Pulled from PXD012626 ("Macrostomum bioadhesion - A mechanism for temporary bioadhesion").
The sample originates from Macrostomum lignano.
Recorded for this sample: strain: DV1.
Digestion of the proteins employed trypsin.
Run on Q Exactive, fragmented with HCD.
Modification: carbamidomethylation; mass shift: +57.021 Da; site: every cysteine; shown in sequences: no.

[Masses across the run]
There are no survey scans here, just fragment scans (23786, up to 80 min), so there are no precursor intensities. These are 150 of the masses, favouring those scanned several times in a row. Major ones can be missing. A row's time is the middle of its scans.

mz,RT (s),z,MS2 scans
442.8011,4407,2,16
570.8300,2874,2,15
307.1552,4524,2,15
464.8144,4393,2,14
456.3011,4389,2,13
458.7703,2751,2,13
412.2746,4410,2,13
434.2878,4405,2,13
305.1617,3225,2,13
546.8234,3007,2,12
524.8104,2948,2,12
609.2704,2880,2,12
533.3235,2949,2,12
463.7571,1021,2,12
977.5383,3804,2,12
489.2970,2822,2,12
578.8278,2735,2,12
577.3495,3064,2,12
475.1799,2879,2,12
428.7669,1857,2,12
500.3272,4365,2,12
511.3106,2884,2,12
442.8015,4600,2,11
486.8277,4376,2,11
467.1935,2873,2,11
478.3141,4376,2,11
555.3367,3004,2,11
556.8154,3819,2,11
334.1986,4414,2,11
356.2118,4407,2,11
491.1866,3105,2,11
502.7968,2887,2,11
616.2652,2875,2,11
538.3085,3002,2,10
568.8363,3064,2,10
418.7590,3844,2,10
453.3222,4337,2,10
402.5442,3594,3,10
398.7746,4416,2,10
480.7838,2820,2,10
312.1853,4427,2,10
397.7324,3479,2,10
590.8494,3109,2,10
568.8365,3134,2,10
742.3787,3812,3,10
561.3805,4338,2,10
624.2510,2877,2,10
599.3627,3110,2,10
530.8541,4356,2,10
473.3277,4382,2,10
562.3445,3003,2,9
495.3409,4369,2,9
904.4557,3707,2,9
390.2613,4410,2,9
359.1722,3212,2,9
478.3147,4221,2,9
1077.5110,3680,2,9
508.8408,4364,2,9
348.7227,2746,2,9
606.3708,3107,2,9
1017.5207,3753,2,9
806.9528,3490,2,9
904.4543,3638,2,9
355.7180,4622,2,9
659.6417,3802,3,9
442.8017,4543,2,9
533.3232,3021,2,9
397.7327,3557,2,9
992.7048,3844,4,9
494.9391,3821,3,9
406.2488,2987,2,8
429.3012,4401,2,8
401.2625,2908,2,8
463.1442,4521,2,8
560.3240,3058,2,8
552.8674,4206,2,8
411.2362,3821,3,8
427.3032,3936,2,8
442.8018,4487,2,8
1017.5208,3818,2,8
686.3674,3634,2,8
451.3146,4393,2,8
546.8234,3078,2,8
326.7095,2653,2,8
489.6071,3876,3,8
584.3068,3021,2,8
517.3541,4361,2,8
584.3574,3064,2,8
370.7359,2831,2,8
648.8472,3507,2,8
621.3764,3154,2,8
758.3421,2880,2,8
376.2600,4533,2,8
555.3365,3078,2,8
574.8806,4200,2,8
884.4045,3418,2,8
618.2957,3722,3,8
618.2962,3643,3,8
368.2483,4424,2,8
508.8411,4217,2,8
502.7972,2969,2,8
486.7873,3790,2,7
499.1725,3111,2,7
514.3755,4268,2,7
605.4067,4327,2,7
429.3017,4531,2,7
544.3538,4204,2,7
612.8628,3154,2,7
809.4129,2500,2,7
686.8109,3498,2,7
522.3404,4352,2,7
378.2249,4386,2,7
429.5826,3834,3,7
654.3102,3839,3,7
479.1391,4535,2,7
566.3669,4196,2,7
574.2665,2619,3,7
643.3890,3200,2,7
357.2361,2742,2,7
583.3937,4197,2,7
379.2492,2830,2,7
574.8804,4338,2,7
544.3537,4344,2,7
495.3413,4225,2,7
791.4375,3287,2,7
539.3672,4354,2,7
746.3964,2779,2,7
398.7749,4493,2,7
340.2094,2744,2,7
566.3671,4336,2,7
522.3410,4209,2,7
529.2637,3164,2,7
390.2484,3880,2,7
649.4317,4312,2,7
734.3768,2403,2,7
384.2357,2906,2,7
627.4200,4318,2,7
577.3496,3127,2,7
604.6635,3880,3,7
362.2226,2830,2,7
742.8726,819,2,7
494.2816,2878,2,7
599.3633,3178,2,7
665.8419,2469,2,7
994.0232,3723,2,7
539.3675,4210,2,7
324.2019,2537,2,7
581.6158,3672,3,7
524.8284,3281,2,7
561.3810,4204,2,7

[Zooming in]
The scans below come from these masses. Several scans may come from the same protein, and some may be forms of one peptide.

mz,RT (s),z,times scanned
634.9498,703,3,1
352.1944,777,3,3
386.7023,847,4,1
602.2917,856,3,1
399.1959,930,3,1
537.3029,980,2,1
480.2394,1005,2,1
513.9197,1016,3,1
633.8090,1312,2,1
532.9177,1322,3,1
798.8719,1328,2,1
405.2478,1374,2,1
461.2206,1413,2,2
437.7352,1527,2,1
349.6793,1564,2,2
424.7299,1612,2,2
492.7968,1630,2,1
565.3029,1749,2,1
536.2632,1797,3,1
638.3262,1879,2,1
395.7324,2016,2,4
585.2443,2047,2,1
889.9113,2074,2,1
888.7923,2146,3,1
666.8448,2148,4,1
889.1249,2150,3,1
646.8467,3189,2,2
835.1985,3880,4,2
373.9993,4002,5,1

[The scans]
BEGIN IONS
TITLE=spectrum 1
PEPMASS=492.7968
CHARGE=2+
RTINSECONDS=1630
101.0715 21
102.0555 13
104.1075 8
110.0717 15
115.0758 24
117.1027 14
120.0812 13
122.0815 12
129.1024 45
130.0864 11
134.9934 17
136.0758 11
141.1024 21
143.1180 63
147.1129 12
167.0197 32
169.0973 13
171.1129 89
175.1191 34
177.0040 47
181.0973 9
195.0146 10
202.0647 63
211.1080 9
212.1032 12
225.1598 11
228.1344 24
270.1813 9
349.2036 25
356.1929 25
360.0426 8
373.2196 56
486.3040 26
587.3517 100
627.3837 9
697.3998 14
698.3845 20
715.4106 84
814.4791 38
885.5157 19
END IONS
Interpretation: VAVQTLPTR (0.99)
Source protein: Protein dpy-30 homolog (BOX15_Mlig033384g1, A0A267GLA9)
Fragment matches: 101.0715 Q immonium, 143.1180 a2, 171.1129 b2, 175.1191 y1, 228.1344 VQ internal, 270.1813 b3, 349.2036 y6-18^2, 356.1929 y3-17, 373.2196 y3, 486.3040 y4, 587.3517 y5, 697.3998 y6-18, 698.3845 y6-17, 715.4106 y6, 814.4791 y7, 885.5157 y8

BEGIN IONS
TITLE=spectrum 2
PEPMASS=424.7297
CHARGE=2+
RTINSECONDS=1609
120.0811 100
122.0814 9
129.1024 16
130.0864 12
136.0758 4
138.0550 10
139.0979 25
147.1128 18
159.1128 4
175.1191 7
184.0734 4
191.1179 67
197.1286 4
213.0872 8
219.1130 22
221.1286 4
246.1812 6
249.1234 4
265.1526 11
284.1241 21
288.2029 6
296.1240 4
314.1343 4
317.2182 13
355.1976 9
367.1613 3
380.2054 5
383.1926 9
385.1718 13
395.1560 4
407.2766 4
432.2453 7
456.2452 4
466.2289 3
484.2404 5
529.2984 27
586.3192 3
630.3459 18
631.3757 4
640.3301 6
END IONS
Interpretation: AFTPDAVK (0.99)
Source protein: Late embryogenesis abundant protein (A0A1I8JBV7)
Fragment matches: 120.0811 F immonium, 129.1024 y1-18, 130.0864 y1-17, 147.1128 y1, 191.1179 a2, 213.0872 PD internal, 219.1130 b2, 221.1286 FT-28 internal, 246.1812 y2, 249.1234 FT internal, 265.1526 y5^2, 284.1241 PDA internal, 296.1240 TPD-18 internal, 314.1343 TPD internal, 317.2182 y3, 380.2054 y7-18^2, 383.1926 PDAV internal, 385.1718 TPDA internal, 432.2453 y4, 529.2984 y5, 630.3459 y6

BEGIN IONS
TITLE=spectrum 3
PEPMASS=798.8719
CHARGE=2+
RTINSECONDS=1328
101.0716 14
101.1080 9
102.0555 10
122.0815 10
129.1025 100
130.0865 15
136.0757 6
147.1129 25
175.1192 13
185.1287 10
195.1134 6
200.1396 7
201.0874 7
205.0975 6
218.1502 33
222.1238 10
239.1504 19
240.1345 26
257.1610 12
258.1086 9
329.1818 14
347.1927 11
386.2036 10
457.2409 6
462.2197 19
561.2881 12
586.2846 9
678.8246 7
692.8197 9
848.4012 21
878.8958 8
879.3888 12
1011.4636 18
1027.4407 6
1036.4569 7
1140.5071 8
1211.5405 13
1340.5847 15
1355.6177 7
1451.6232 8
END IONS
Interpretation: KQEAEYGTEVDEAK (0.99)
Source protein: Late embryogenesis abundant protein (A0A1I8JBV7)
Fragment matches: 101.0716 Q immonium, 101.1080 a1, 102.0555 E immonium, 129.1025 y1-18, 130.0865 y1-17, 136.0757 Y immonium, 147.1129 y1, 200.1396 y2-18, 201.0874 EA internal, 218.1502 y2, 239.1504 b2-18, 240.1345 b2-17, 257.1610 b2, 258.1086 QE internal, 329.1818 y3-18, 347.1927 y3, 386.2036 b3, 457.2409 b4, 462.2197 y4, 561.2881 y5, 586.2846 b5, 848.4012 y8, 1011.4636 y9, 1036.4569 b9, 1140.5071 y10, 1211.5405 y11, 1340.5847 y12, 1451.6232 y13-17

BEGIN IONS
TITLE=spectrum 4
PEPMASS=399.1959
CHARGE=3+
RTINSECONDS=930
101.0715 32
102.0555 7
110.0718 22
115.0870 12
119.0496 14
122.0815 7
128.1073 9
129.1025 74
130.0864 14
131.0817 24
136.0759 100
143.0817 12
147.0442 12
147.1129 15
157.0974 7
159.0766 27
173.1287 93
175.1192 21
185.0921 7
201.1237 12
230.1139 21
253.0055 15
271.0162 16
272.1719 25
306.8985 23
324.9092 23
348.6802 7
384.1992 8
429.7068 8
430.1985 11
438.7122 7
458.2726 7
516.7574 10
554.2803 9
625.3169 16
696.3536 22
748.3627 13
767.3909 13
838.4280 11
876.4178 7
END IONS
Interpretation: YGVQSDRQDK (0.90)
Source protein: SH3 domain-containing protein (BOX15_Mlig001183g1, A0A267FX63)
Fragment matches: 101.0715 Q immonium, 129.1025 y1-18, 130.0864 y1-17, 136.0759 Y immonium, 147.1129 y1, 429.7068 y7-18^2, 430.1985 y7-17^2, 438.7122 y7^2, 516.7574 y9^2, 748.3627 y6, 876.4178 y7

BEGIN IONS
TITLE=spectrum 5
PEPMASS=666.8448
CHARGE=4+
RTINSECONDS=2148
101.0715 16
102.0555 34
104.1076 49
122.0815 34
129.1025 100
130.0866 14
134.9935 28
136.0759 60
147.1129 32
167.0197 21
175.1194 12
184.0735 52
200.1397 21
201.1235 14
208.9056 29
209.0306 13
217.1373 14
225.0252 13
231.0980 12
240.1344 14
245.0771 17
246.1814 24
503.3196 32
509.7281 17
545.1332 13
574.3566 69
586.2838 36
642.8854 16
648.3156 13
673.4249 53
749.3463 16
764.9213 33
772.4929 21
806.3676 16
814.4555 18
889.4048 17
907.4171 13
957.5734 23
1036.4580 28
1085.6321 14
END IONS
Interpretation: KQEAEYGTEVDEAKQGQVVAGSLVK with an M+1 precursor (0.99)
Source protein: Late embryogenesis abundant protein (A0A1I8JBV7)
Fragment matches: 101.0715 Q immonium, 102.0555 E immonium, 129.1025 y1-18, 130.0866 y1-17, 136.0759 Y immonium, 147.1129 y1, 200.1397 AK internal, 201.1235 SL internal, 231.0980 TE internal, 240.1344 b2-17, 245.0771 DE internal, 246.1814 y2, 503.3196 y5, 509.7281 b9-18^2, 574.3566 y6, 586.2838 b5, 642.8854 y13^2, 673.4249 y7, 749.3463 b6, 764.9213 y15^2, 772.4929 y8, 806.3676 b7, 814.4555 y16^2, 889.4048 b8-18, 907.4171 b8, 957.5734 y10, 1036.4580 b9, 1085.6321 y11

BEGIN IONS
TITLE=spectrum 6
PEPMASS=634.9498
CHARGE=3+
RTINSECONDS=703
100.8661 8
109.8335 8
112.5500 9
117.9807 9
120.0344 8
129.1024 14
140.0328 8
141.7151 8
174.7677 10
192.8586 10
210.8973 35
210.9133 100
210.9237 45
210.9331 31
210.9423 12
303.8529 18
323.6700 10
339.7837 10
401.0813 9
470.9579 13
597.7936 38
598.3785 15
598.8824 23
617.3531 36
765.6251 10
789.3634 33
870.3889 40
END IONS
Interpretation: unidentified

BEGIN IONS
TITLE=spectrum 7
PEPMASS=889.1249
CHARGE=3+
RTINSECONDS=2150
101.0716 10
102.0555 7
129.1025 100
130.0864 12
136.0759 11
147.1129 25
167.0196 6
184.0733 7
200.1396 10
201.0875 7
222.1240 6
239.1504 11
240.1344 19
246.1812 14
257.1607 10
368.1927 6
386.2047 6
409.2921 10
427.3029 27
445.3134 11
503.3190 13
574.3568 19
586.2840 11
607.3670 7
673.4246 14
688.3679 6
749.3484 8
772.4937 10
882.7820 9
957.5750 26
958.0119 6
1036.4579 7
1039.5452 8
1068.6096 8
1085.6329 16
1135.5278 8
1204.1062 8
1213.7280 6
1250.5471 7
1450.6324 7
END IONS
Interpretation: KQEAEYGTEVDEAKQGQVVAGSLVK with an M+2 precursor (0.99)
Source protein: Late embryogenesis abundant protein (A0A1I8JBV7)
Fragment matches: 101.0716 Q immonium, 102.0555 E immonium, 129.1025 y1-18, 130.0864 y1-17, 136.0759 Y immonium, 147.1129 y1, 200.1396 AK internal, 201.0875 EA internal, 239.1504 b2-18, 240.1344 b2-17, 246.1812 y2, 257.1607 b2, 368.1927 b3-18, 386.2047 b3, 503.3190 y5, 574.3568 y6, 586.2840 b5, 607.3670 y12^2, 673.4246 y7, 749.3484 b6, 772.4937 y8, 882.7820 p-17^3, 957.5750 y10, 958.0119 y19^2, 1036.4579 b9, 1039.5452 y20^2, 1068.6096 y11-17, 1085.6329 y11, 1135.5278 b10, 1204.1062 y23^2, 1213.7280 y12, 1250.5471 b11, 1450.6324 b13

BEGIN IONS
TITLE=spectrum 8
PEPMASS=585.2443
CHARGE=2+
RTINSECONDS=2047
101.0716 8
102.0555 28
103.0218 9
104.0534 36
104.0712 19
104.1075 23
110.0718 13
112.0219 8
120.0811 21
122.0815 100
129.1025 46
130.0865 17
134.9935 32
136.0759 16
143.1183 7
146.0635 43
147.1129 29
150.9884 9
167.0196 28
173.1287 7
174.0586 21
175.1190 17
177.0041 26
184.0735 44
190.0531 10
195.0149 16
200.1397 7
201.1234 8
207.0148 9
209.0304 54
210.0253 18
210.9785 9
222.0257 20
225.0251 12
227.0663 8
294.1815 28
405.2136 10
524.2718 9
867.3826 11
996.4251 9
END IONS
Interpretation: [Acetyl]-MEDNNTEFK (0.99)
Source protein: Late embryogenesis abundant protein (A0A1I8JBV7)
Fragment matches: 102.0555 E immonium, 104.0534 M immonium, 120.0811 F immonium, 129.1025 y1-18, 130.0865 y1-17, 146.0635 a1, 147.1129 y1, 174.0586 b1, 294.1815 y2, 405.2136 y3-18, 524.2718 y4, 867.3826 y7, 996.4251 y8

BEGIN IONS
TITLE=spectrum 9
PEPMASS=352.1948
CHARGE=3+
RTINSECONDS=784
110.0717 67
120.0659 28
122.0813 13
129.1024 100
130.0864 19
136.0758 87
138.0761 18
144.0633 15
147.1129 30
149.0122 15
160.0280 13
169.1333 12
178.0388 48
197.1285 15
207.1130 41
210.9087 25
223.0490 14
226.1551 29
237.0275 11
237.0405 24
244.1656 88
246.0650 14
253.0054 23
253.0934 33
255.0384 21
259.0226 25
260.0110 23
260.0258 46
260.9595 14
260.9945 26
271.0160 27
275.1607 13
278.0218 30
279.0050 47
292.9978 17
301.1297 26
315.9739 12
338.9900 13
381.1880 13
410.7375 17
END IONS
Interpretation: AYHDKPVPK (0.90)
Source protein: Late embryogenesis abundant protein (A0A1I8JBV7)
Fragment matches: 110.0717 H immonium, 129.1024 y1-18, 130.0864 y1-17, 136.0758 Y immonium, 147.1129 y1, 207.1130 a2, 226.1551 y2-18, 244.1656 y2, 381.1880 HDK internal, 410.7375 y7^2

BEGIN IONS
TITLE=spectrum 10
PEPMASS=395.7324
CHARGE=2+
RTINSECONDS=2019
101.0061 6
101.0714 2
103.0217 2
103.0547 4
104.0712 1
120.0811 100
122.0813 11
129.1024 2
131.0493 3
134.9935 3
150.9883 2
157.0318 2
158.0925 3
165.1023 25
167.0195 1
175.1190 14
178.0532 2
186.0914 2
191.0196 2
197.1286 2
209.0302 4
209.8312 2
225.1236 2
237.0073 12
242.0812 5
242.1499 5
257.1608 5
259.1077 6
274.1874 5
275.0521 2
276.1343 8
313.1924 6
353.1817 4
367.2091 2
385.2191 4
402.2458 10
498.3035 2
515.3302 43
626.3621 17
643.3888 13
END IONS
Interpretation: FQAGVLR (0.55)
Source protein: Rep_fac-A_C domain-containing protein (A0A1I8IE43), if the peptide is right
Fragment matches: 101.0714 Q immonium, 120.0811 F immonium, 158.0925 y1-17, 175.1190 y1, 259.1077 b2-17, 276.1343 b2, 498.3035 y5-17, 515.3302 y5, 626.3621 y6-17, 643.3888 y6

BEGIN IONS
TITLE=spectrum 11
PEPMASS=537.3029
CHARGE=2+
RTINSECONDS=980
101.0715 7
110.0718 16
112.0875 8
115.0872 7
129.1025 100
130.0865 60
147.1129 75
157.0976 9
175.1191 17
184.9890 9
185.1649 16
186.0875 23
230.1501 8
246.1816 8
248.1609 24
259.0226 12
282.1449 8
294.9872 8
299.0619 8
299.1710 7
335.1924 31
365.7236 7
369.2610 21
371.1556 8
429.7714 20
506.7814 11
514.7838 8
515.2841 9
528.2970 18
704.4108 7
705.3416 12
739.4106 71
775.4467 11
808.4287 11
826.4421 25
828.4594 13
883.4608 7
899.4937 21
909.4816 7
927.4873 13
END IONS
Interpretation: VLRPSADSTK (0.90)
Source protein: SCP domain-containing protein (A0A1I8FZP5)
Fragment matches: 112.0875 R-17 immonium, 129.1025 y1-18, 130.0865 y1-17, 147.1129 y1, 185.1649 a2, 230.1501 y2-18, 248.1609 y2, 335.1924 y3, 369.2610 b3, 371.1556 PSAD internal, 528.2970 p-18^2, 705.3416 y7, 739.4106 b7, 808.4287 b8-18, 826.4421 b8, 899.4937 a9, 909.4816 b9-18, 927.4873 b9

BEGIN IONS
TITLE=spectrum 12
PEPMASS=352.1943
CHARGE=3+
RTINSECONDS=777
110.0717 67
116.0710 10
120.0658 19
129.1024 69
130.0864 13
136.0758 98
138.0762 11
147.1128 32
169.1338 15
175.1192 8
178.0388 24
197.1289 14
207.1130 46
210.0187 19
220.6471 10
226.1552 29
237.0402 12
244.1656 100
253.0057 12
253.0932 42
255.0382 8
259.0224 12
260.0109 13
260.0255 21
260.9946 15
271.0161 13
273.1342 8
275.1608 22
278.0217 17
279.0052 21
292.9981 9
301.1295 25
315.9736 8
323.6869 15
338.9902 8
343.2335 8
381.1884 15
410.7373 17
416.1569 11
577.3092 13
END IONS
Same precursor as scan 9 and at about the same time. Shared peaks include that scan's y1, y2 and y7^2.
Interpretation: AYHDKPVPK (0.99)
Source protein: Late embryogenesis abundant protein (A0A1I8JBV7)
Fragment matches: 110.0717 H immonium, 129.1024 y1-18, 130.0864 y1-17, 136.0758 Y immonium, 147.1128 y1, 169.1338 PV-28 internal, 197.1289 PV internal, 207.1130 a2, 220.6471 y4^2, 226.1552 y2-18, 244.1656 y2, 253.0932 HD internal, 273.1342 YH-28 internal, 301.1295 YH internal, 343.2335 y3, 381.1884 HDK internal, 410.7373 y7^2, 416.1569 YHD internal

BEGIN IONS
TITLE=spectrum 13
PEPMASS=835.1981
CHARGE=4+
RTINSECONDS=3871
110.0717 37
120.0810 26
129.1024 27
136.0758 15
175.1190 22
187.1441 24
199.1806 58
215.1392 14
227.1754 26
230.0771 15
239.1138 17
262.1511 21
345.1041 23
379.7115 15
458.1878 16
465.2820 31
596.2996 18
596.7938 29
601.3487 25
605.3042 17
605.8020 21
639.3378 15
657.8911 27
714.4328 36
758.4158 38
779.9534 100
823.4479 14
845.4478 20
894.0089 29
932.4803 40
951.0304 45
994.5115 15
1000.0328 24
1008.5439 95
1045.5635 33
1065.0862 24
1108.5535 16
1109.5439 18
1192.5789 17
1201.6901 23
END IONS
Interpretation: unidentified

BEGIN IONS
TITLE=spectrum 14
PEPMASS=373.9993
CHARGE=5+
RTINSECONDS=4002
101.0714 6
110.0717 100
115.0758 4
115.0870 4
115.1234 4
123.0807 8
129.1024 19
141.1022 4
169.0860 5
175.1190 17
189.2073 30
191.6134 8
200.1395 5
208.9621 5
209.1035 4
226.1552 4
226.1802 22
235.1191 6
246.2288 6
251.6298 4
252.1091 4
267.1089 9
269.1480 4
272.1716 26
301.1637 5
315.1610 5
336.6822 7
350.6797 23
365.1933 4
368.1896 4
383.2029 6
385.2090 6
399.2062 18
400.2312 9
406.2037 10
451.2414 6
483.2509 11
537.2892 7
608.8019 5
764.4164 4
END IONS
Interpretation: HEKPHAPPAHNIHQPR (0.99)
Source protein: Late embryogenesis abundant protein (A0A1I8JBV7)
Fragment matches: 101.0714 Q immonium, 110.0717 H immonium, 175.1190 y1, 209.1035 HA internal, 226.1552 KP internal, 235.1191 PH internal, 252.1091 HN internal, 267.1089 b2, 269.1480 y4^2, 272.1716 y2, 301.1637 y7^3, 315.1610 b5^2, 350.6797 b6^2, 365.1933 HNI internal, 368.1896 b10^3, 383.2029 y3-17, 399.2062 b7^2, 400.2312 y3, 406.2037 b11^3, 451.2414 y7^2, 483.2509 b9^2, 537.2892 y4, 608.8019 b11^2, 764.4164 y6

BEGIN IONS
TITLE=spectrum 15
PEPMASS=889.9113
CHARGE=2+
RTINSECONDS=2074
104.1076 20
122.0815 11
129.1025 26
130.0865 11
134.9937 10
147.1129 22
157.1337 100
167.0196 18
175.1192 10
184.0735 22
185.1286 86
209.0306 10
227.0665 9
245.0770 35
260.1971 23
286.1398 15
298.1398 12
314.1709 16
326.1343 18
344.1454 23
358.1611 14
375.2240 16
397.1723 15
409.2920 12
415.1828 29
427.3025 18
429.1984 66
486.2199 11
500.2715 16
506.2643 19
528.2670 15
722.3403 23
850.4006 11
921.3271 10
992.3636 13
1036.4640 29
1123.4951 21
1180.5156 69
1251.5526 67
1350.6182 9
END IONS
Interpretation: AIEDVAGSGEQSEMDIK (0.99)
Source protein: RNase H domain-containing protein (A0A1I8FVG9)
Fragment matches: 129.1025 y1-18, 130.0865 y1-17, 147.1129 y1, 157.1337 a2, 185.1286 b2, 227.0665 ED-18 internal, 245.0770 ED internal, 260.1971 y2, 286.1398 DVA internal, 314.1709 b3, 326.1343 EDV-18 internal, 344.1454 EDV internal, 358.1611 IED internal, 375.2240 y3, 415.1828 EDVA internal, 429.1984 b4, 500.2715 a5, 506.2643 y4, 528.2670 b5, 722.3403 y6, 850.4006 y7, 1036.4640 y9, 1123.4951 y10, 1180.5156 y11, 1251.5526 y12, 1350.6182 y13

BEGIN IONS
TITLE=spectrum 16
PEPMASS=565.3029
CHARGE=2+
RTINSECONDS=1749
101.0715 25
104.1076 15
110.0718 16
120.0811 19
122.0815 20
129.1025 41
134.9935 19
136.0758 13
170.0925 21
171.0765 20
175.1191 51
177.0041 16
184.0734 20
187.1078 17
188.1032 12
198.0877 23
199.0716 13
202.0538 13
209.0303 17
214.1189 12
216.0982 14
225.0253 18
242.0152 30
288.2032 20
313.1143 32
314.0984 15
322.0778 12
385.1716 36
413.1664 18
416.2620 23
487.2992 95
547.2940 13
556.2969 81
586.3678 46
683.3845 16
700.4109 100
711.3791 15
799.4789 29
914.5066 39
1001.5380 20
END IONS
Interpretation: QSDVNVAQLR (0.99)
Source protein: SH3 domain-containing protein (BOX15_Mlig001183g1, A0A267FX63)
Fragment matches: 101.0715 a1, 175.1191 y1, 188.1032 a2, 198.0877 b2-18, 199.0716 b2-17, 214.1189 VN internal, 216.0982 b2, 288.2032 y2, 313.1143 b3-18, 314.0984 b3-17, 413.1664 b4-17, 416.2620 y3, 487.2992 y4, 556.2969 p-18^2, 586.3678 y5, 683.3845 y6-17, 700.4109 y6, 799.4789 y7, 914.5066 y8, 1001.5380 y9

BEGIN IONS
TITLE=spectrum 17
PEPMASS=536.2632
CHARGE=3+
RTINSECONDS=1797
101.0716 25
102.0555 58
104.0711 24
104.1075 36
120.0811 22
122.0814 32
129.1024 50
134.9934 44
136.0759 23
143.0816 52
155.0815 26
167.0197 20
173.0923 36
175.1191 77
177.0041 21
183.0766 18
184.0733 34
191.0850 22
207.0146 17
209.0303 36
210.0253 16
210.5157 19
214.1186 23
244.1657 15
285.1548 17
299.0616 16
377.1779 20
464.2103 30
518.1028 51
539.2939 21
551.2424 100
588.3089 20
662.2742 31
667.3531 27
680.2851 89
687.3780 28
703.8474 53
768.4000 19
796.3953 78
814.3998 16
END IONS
Interpretation: EASLRQEIESSSDR (0.99)
Source protein: Uncharacterized protein (BOX15_Mlig033731g3, A0A267FZZ2)
Fragment matches: 101.0716 Q immonium, 102.0555 a1, 173.0923 a2, 175.1191 y1, 183.0766 b2-18, 377.1779 y3, 464.2103 y4, 539.2939 b5-18, 551.2424 y5, 662.2742 y6-18, 667.3531 b6-18, 680.2851 y6, 703.8474 y12^2, 796.3953 b7-18, 814.3998 b7

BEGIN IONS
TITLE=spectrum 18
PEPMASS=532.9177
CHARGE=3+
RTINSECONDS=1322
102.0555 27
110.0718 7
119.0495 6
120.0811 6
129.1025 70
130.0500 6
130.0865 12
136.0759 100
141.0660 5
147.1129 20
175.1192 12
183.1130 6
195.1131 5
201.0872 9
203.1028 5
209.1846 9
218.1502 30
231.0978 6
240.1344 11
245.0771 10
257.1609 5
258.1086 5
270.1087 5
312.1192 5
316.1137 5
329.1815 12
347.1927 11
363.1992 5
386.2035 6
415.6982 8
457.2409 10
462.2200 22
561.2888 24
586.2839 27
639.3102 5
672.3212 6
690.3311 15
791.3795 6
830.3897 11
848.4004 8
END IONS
Same neutral mass as scan 3, at another charge and at about the same time. The peaks in common include scan 3's b4, b5, y1, y2, y3, y4, y5 and y8.
Interpretation: KQEAEYGTEVDEAK (0.99)
Source protein: Late embryogenesis abundant protein (A0A1I8JBV7)
Fragment matches: 102.0555 E immonium, 120.0811 b2-18^2, 129.1025 y1-18, 130.0865 y1-17, 136.0759 Y immonium, 147.1129 y1, 201.0872 EA internal, 203.1028 TE-28 internal, 218.1502 y2, 231.0978 TE internal, 240.1344 b2-17, 245.0771 DE internal, 257.1609 b2, 258.1086 QE internal, 316.1137 DEA internal, 329.1815 y3-18, 347.1927 y3, 386.2035 b3, 415.6982 y8-18^2, 457.2409 b4, 462.2200 y4, 561.2888 y5, 586.2839 b5, 672.3212 y6-18, 690.3311 y6, 791.3795 y7, 830.3897 y8-18, 848.4004 y8

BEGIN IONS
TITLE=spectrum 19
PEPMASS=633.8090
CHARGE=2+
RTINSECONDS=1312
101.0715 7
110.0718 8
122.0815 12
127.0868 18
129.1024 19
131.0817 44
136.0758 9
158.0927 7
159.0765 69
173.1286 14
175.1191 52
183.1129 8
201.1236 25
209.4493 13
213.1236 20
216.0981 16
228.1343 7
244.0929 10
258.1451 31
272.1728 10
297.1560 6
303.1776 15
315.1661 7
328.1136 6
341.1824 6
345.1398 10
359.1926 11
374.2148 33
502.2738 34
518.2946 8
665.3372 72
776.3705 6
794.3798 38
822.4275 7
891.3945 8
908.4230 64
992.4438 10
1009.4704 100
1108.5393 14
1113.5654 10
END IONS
Interpretation: SAVTNEYQAQR (0.99)
Source protein: SH3 domain-containing protein (BOX15_Mlig001183g1, A0A267FX63)
Fragment matches: 101.0715 Q immonium, 131.0817 a2, 136.0758 Y immonium, 158.0927 y1-17, 159.0765 b2, 173.1286 VT-28 internal, 175.1191 y1, 183.1129 VT-18 internal, 201.1236 VT internal, 216.0981 TN internal, 244.0929 NE internal, 258.1451 b3, 297.1560 VTN-18 internal, 303.1776 y2, 315.1661 VTN internal, 341.1824 b4-18, 345.1398 TNE internal, 359.1926 b4, 374.2148 y3, 502.2738 y4, 665.3372 y5, 776.3705 y6-18, 794.3798 y6, 891.3945 y7-17, 908.4230 y7, 992.4438 y8-17, 1009.4704 y8, 1108.5393 y9

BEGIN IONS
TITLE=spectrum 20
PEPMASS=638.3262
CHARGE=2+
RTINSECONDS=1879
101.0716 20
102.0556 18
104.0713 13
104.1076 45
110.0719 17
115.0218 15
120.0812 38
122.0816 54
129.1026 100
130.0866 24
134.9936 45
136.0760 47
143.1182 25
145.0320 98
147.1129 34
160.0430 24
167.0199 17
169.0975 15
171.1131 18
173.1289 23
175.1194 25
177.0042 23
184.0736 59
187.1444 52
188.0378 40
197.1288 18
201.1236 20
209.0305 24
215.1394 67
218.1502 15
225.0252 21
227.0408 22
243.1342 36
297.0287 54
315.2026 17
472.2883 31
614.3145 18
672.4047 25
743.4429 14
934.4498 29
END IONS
Interpretation: ELVSNASDALEK (0.90)
Source protein: Uncharacterized protein (BOX15_Mlig002182g31, A0A267EQX7)
Fragment matches: 102.0556 a1, 129.1026 y1-18, 130.0866 y1-17, 147.1129 y1, 215.1394 a2, 243.1342 b2, 614.3145 b6, 934.4498 y9

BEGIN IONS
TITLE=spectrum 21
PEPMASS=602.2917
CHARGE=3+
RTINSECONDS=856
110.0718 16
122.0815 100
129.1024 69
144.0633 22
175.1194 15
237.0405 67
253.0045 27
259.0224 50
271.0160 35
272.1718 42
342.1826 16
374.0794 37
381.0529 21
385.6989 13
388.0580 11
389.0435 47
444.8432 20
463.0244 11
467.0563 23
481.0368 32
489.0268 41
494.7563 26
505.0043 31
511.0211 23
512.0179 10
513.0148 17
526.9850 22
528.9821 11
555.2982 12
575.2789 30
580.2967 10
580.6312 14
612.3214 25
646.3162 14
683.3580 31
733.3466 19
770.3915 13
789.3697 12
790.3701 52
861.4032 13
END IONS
Interpretation: RQQAAGASSSAGSASSEPR (0.99)
Source protein: dolichyl-diphosphooligosaccharide--protein glycotransferase (A0A1I8HY04)
Fragment matches: 175.1194 y1, 272.1718 y2, 342.1826 b7^2, 385.6989 b8^2, 555.2982 b5, 575.2789 y5, 612.3214 b6, 646.3162 y6, 683.3580 b7, 733.3466 y7, 770.3915 b8, 790.3701 y8, 861.4032 y9

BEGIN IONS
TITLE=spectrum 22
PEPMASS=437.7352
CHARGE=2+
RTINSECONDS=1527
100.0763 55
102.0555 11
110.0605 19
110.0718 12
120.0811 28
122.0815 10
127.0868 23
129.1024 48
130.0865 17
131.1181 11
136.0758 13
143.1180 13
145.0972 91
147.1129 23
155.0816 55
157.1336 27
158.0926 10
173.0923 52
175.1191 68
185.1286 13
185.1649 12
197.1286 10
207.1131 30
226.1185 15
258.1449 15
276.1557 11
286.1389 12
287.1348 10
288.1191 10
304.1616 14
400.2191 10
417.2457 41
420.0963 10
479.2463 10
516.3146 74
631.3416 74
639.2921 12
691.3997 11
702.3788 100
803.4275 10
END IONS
Interpretation: ATADVLER (0.99)
Source protein: SAP domain-containing protein (BOX15_Mlig019578g1, A0A267H987)
Fragment matches: 102.0555 E immonium, 145.0972 a2, 155.0816 b2-18, 158.0926 y1-17, 173.0923 b2, 175.1191 y1, 226.1185 b3-18, 286.1389 ADV internal, 287.1348 y2-17, 288.1191 TAD internal, 304.1616 y2, 400.2191 y3-17, 417.2457 y3, 516.3146 y4, 631.3416 y5, 702.3788 y6, 803.4275 y7

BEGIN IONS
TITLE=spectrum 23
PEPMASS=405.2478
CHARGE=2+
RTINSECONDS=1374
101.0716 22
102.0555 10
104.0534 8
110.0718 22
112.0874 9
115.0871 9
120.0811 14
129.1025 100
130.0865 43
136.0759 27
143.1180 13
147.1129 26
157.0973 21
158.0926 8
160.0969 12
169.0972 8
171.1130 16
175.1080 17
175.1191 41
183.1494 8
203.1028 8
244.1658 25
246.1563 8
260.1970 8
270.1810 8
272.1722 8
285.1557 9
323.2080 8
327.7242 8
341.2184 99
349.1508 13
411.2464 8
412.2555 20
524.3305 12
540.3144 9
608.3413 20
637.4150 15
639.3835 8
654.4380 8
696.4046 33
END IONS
Interpretation: LGVQAPPK (0.99)
Source protein: IST1 homolog (BOX15_Mlig008642g1, A0A267GPG3)
Fragment matches: 101.0716 Q immonium, 129.1025 y1-18, 130.0865 y1-17, 143.1180 a2, 147.1129 y1, 171.1130 b2, 244.1658 y2, 270.1810 b3, 285.1557 GVQ internal, 323.2080 y3-18, 341.2184 y3, 412.2555 y4, 540.3144 y5, 639.3835 y6, 696.4046 y7

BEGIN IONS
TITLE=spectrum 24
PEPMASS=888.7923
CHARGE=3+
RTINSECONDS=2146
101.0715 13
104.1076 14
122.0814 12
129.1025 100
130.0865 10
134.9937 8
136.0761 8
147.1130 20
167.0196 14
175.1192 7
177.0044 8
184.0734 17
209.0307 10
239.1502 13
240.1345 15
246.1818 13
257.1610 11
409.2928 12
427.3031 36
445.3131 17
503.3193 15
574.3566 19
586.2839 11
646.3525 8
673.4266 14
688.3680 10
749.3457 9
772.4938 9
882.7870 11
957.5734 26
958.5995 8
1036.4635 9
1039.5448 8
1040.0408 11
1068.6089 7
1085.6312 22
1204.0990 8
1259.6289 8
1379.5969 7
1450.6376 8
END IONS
Interpretation: KQEAEYGTEVDEAKQGQVVAGSLVK with an M+1 precursor (0.99)
Source protein: Late embryogenesis abundant protein (A0A1I8JBV7)
Fragment matches: 101.0715 Q immonium, 129.1025 y1-18, 130.0865 y1-17, 136.0761 Y immonium, 147.1130 y1, 239.1502 b2-18, 240.1345 b2-17, 246.1818 y2, 257.1610 b2, 503.3193 y5, 574.3566 y6, 586.2839 b5, 673.4266 y7, 749.3457 b6, 772.4938 y8, 882.7870 p-17^3, 957.5734 y10, 1036.4635 b9, 1039.5448 y20^2, 1040.0408 y20^2+i, 1068.6089 y11-17, 1085.6312 y11, 1204.0990 y23^2, 1259.6289 y24-17^2, 1379.5969 b12, 1450.6376 b13

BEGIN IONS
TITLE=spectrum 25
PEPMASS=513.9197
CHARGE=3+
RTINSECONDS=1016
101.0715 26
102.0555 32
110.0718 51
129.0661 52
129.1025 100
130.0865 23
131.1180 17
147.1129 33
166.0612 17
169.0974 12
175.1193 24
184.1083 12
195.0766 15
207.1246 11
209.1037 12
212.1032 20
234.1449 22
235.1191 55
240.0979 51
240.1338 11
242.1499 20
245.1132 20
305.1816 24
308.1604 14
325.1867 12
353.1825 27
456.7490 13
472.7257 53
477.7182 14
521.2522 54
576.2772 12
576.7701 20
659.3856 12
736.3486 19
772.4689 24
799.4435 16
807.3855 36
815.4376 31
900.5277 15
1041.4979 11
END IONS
Interpretation: EQLQPHASQTDASK (0.99)
Source protein: SH3 domain-containing protein (BOX15_Mlig001183g1, A0A267FX63)
Fragment matches: 101.0715 Q immonium, 102.0555 a1, 110.0718 H immonium, 129.1025 y1-18, 130.0865 y1-17, 147.1129 y1, 207.1246 PH-28 internal, 209.1037 HA internal, 234.1449 y2, 235.1191 PH internal, 240.0979 b2-18, 242.1499 QL internal, 305.1816 y3, 353.1825 b3-18, 472.7257 y9^2, 521.2522 y5, 576.2772 y11-18^2, 576.7701 y11-17^2, 736.3486 y7, 807.3855 y8, 1041.4979 y10

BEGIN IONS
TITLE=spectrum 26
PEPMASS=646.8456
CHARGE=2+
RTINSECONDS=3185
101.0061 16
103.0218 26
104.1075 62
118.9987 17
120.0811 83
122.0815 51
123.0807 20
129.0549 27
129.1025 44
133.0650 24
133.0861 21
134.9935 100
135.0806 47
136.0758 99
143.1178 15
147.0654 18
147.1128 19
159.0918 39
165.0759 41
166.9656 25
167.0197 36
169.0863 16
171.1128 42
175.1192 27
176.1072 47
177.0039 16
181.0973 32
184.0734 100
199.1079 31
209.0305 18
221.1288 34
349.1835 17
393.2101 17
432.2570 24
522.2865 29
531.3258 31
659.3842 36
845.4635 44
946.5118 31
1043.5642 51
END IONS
Interpretation: no peptide assigned

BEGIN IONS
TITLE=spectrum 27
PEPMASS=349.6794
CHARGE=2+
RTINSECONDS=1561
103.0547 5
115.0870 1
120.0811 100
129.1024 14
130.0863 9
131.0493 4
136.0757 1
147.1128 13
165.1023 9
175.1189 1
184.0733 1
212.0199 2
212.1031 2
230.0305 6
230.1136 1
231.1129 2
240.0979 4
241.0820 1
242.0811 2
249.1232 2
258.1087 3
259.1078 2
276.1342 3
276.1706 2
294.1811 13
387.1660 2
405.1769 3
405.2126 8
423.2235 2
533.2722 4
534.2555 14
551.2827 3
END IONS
Interpretation: no reliable match

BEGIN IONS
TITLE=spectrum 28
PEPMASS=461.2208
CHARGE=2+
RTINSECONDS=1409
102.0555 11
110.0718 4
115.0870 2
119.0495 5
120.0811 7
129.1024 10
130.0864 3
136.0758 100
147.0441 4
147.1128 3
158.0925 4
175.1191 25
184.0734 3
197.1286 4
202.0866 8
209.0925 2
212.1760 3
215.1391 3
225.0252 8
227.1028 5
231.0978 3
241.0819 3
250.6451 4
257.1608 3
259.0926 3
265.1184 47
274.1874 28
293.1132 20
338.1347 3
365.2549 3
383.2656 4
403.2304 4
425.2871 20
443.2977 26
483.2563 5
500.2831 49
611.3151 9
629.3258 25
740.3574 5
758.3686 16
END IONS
Interpretation: YEEPEVR (0.99)
Source protein: SH3 domain-containing protein (BOX15_Mlig001183g1, A0A267FX63)
Fragment matches: 102.0555 E immonium, 136.0758 Y immonium, 158.0925 y1-17, 175.1191 y1, 209.0925 EP-18 internal, 227.1028 EP internal, 231.0978 EE-28 internal, 241.0819 EE-18 internal, 250.6451 y4^2, 257.1608 y2-17, 259.0926 EE internal, 265.1184 a2, 274.1874 y2, 293.1132 b2, 403.2304 y3, 483.2563 y4-17, 500.2831 y4, 611.3151 y5-18, 629.3258 y5, 740.3574 y6-18, 758.3686 y6

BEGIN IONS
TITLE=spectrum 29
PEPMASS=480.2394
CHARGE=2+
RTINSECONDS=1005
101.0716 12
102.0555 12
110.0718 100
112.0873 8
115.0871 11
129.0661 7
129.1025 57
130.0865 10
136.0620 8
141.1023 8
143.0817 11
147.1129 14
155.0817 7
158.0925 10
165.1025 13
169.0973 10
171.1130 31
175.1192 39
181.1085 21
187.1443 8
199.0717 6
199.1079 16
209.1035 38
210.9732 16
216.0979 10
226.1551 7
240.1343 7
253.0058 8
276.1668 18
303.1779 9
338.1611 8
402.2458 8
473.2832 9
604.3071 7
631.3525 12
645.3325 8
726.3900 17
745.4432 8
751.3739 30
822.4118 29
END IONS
Interpretation: HAFQAETR (0.99)
Source protein: Uncharacterized protein (BOX15_Mlig002182g31, A0A267EQX7)
Fragment matches: 101.0716 Q immonium, 102.0555 E immonium, 110.0718 H immonium, 112.0873 R-17 immonium, 158.0925 y1-17, 175.1192 y1, 181.1085 a2, 209.1035 b2, 276.1668 y2, 338.1611 b3-18, 604.3071 y5, 751.3739 y6, 822.4118 y7

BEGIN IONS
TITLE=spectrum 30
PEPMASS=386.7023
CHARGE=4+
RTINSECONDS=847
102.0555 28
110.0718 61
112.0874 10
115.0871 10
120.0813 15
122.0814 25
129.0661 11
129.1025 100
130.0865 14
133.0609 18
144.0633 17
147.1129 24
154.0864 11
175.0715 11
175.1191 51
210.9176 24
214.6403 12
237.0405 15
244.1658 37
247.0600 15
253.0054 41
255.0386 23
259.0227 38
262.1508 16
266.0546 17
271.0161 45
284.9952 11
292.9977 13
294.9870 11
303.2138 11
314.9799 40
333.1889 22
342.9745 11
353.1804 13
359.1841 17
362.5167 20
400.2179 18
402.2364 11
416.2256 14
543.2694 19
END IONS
Interpretation: DQVIHDDSAEKKR with an M+3 precursor (0.35)
Source protein: SH3 domain-containing protein (BOX15_Mlig001183g1, A0A267FX63), if the peptide is right
Fragment matches: 102.0555 E immonium, 110.0718 H immonium, 112.0874 R-17 immonium, 175.1191 y1, 303.2138 y2, 362.5167 y9^3, 543.2694 y9^2

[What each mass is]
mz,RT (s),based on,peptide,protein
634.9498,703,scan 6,unassigned,-
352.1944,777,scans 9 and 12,AYHDKPVPK,Late embryogenesis abundant protein (A0A1I8JBV7)
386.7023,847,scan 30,DQVIHDDSAEKKR with an M+3 precursor (only a guess),"SH3 domain-containing protein (A0A267FX63), if the peptide is right"
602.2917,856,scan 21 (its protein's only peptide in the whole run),RQQAAGASSSAGSASSEPR,dolichyl-diphosphooligosaccharide--protein glycotransferase (A0A1I8HY04) (rests on one peptide)
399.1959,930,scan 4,YGVQSDRQDK,SH3 domain-containing protein (A0A267FX63)
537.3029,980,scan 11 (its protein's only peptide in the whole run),VLRPSADSTK,SCP domain-containing protein (A0A1I8FZP5) (rests on one peptide)
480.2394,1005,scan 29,HAFQAETR,Uncharacterized protein (A0A267EQX7)
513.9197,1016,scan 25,EQLQPHASQTDASK,SH3 domain-containing protein (A0A267FX63)
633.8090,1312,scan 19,SAVTNEYQAQR,SH3 domain-containing protein (A0A267FX63)
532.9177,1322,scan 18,KQEAEYGTEVDEAK,Late embryogenesis abundant protein (A0A1I8JBV7)
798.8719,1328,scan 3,KQEAEYGTEVDEAK,Late embryogenesis abundant protein (A0A1I8JBV7)
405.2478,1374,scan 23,LGVQAPPK,IST1 homolog (A0A267GPG3)
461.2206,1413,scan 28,YEEPEVR,SH3 domain-containing protein (A0A267FX63)
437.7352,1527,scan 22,ATADVLER,SAP domain-containing protein (A0A267H987)
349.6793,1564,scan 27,unassigned,-
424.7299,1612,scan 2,AFTPDAVK,Late embryogenesis abundant protein (A0A1I8JBV7)
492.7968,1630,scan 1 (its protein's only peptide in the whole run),VAVQTLPTR,Protein dpy-30 homolog (A0A267GLA9) (rests on one peptide)
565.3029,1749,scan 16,QSDVNVAQLR,SH3 domain-containing protein (A0A267FX63)
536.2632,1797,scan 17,EASLRQEIESSSDR,Uncharacterized protein (A0A267FZZ2)
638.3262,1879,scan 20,ELVSNASDALEK,Uncharacterized protein (A0A267EQX7)
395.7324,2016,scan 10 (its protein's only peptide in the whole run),FQAGVLR (uncertain),"Rep_fac-A_C domain-containing protein (A0A1I8IE43), if the peptide is right (rests on one peptide)"
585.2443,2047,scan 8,[Acetyl]-MEDNNTEFK,Late embryogenesis abundant protein (A0A1I8JBV7)
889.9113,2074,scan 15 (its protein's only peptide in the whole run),AIEDVAGSGEQSEMDIK,RNase H domain-containing protein (A0A1I8FVG9) (rests on one peptide)
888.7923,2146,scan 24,KQEAEYGTEVDEAKQGQVVAGSLVK with an M+1 precursor,Late embryogenesis abundant protein (A0A1I8JBV7)
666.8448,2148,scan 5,KQEAEYGTEVDEAKQGQVVAGSLVK with an M+1 precursor,Late embryogenesis abundant protein (A0A1I8JBV7)
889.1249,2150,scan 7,KQEAEYGTEVDEAKQGQVVAGSLVK with an M+2 precursor,Late embryogenesis abundant protein (A0A1I8JBV7)
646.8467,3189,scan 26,unassigned,-
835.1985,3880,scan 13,unassigned,-
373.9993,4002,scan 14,HEKPHAPPAHNIHQPR,Late embryogenesis abundant protein (A0A1I8JBV7)

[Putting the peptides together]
- Scans 2, 3, 5, 7, 8, 9, 12, 14, 18 and 24: 6 peptides of Late embryogenesis abundant protein (A0A1I8JBV7). These scans cover residues 1-9, 46-70 and 74-106 of its 107 residues.
- Scans 4, 16, 19, 25 and 28: 5 peptides of SH3 domain-containing protein (BOX15_Mlig001183g1, A0A267FX63). These scans cover residues 54-63, 102-112, 240-249, 332-345 and 405-411 of its 489 residues. Scan 30 may belong here too.
- Scans 20 and 29: 2 peptides of Uncharacterized protein (BOX15_Mlig002182g31, A0A267EQX7). These scans cover residues 99-106 and 126-137 of its 738 residues.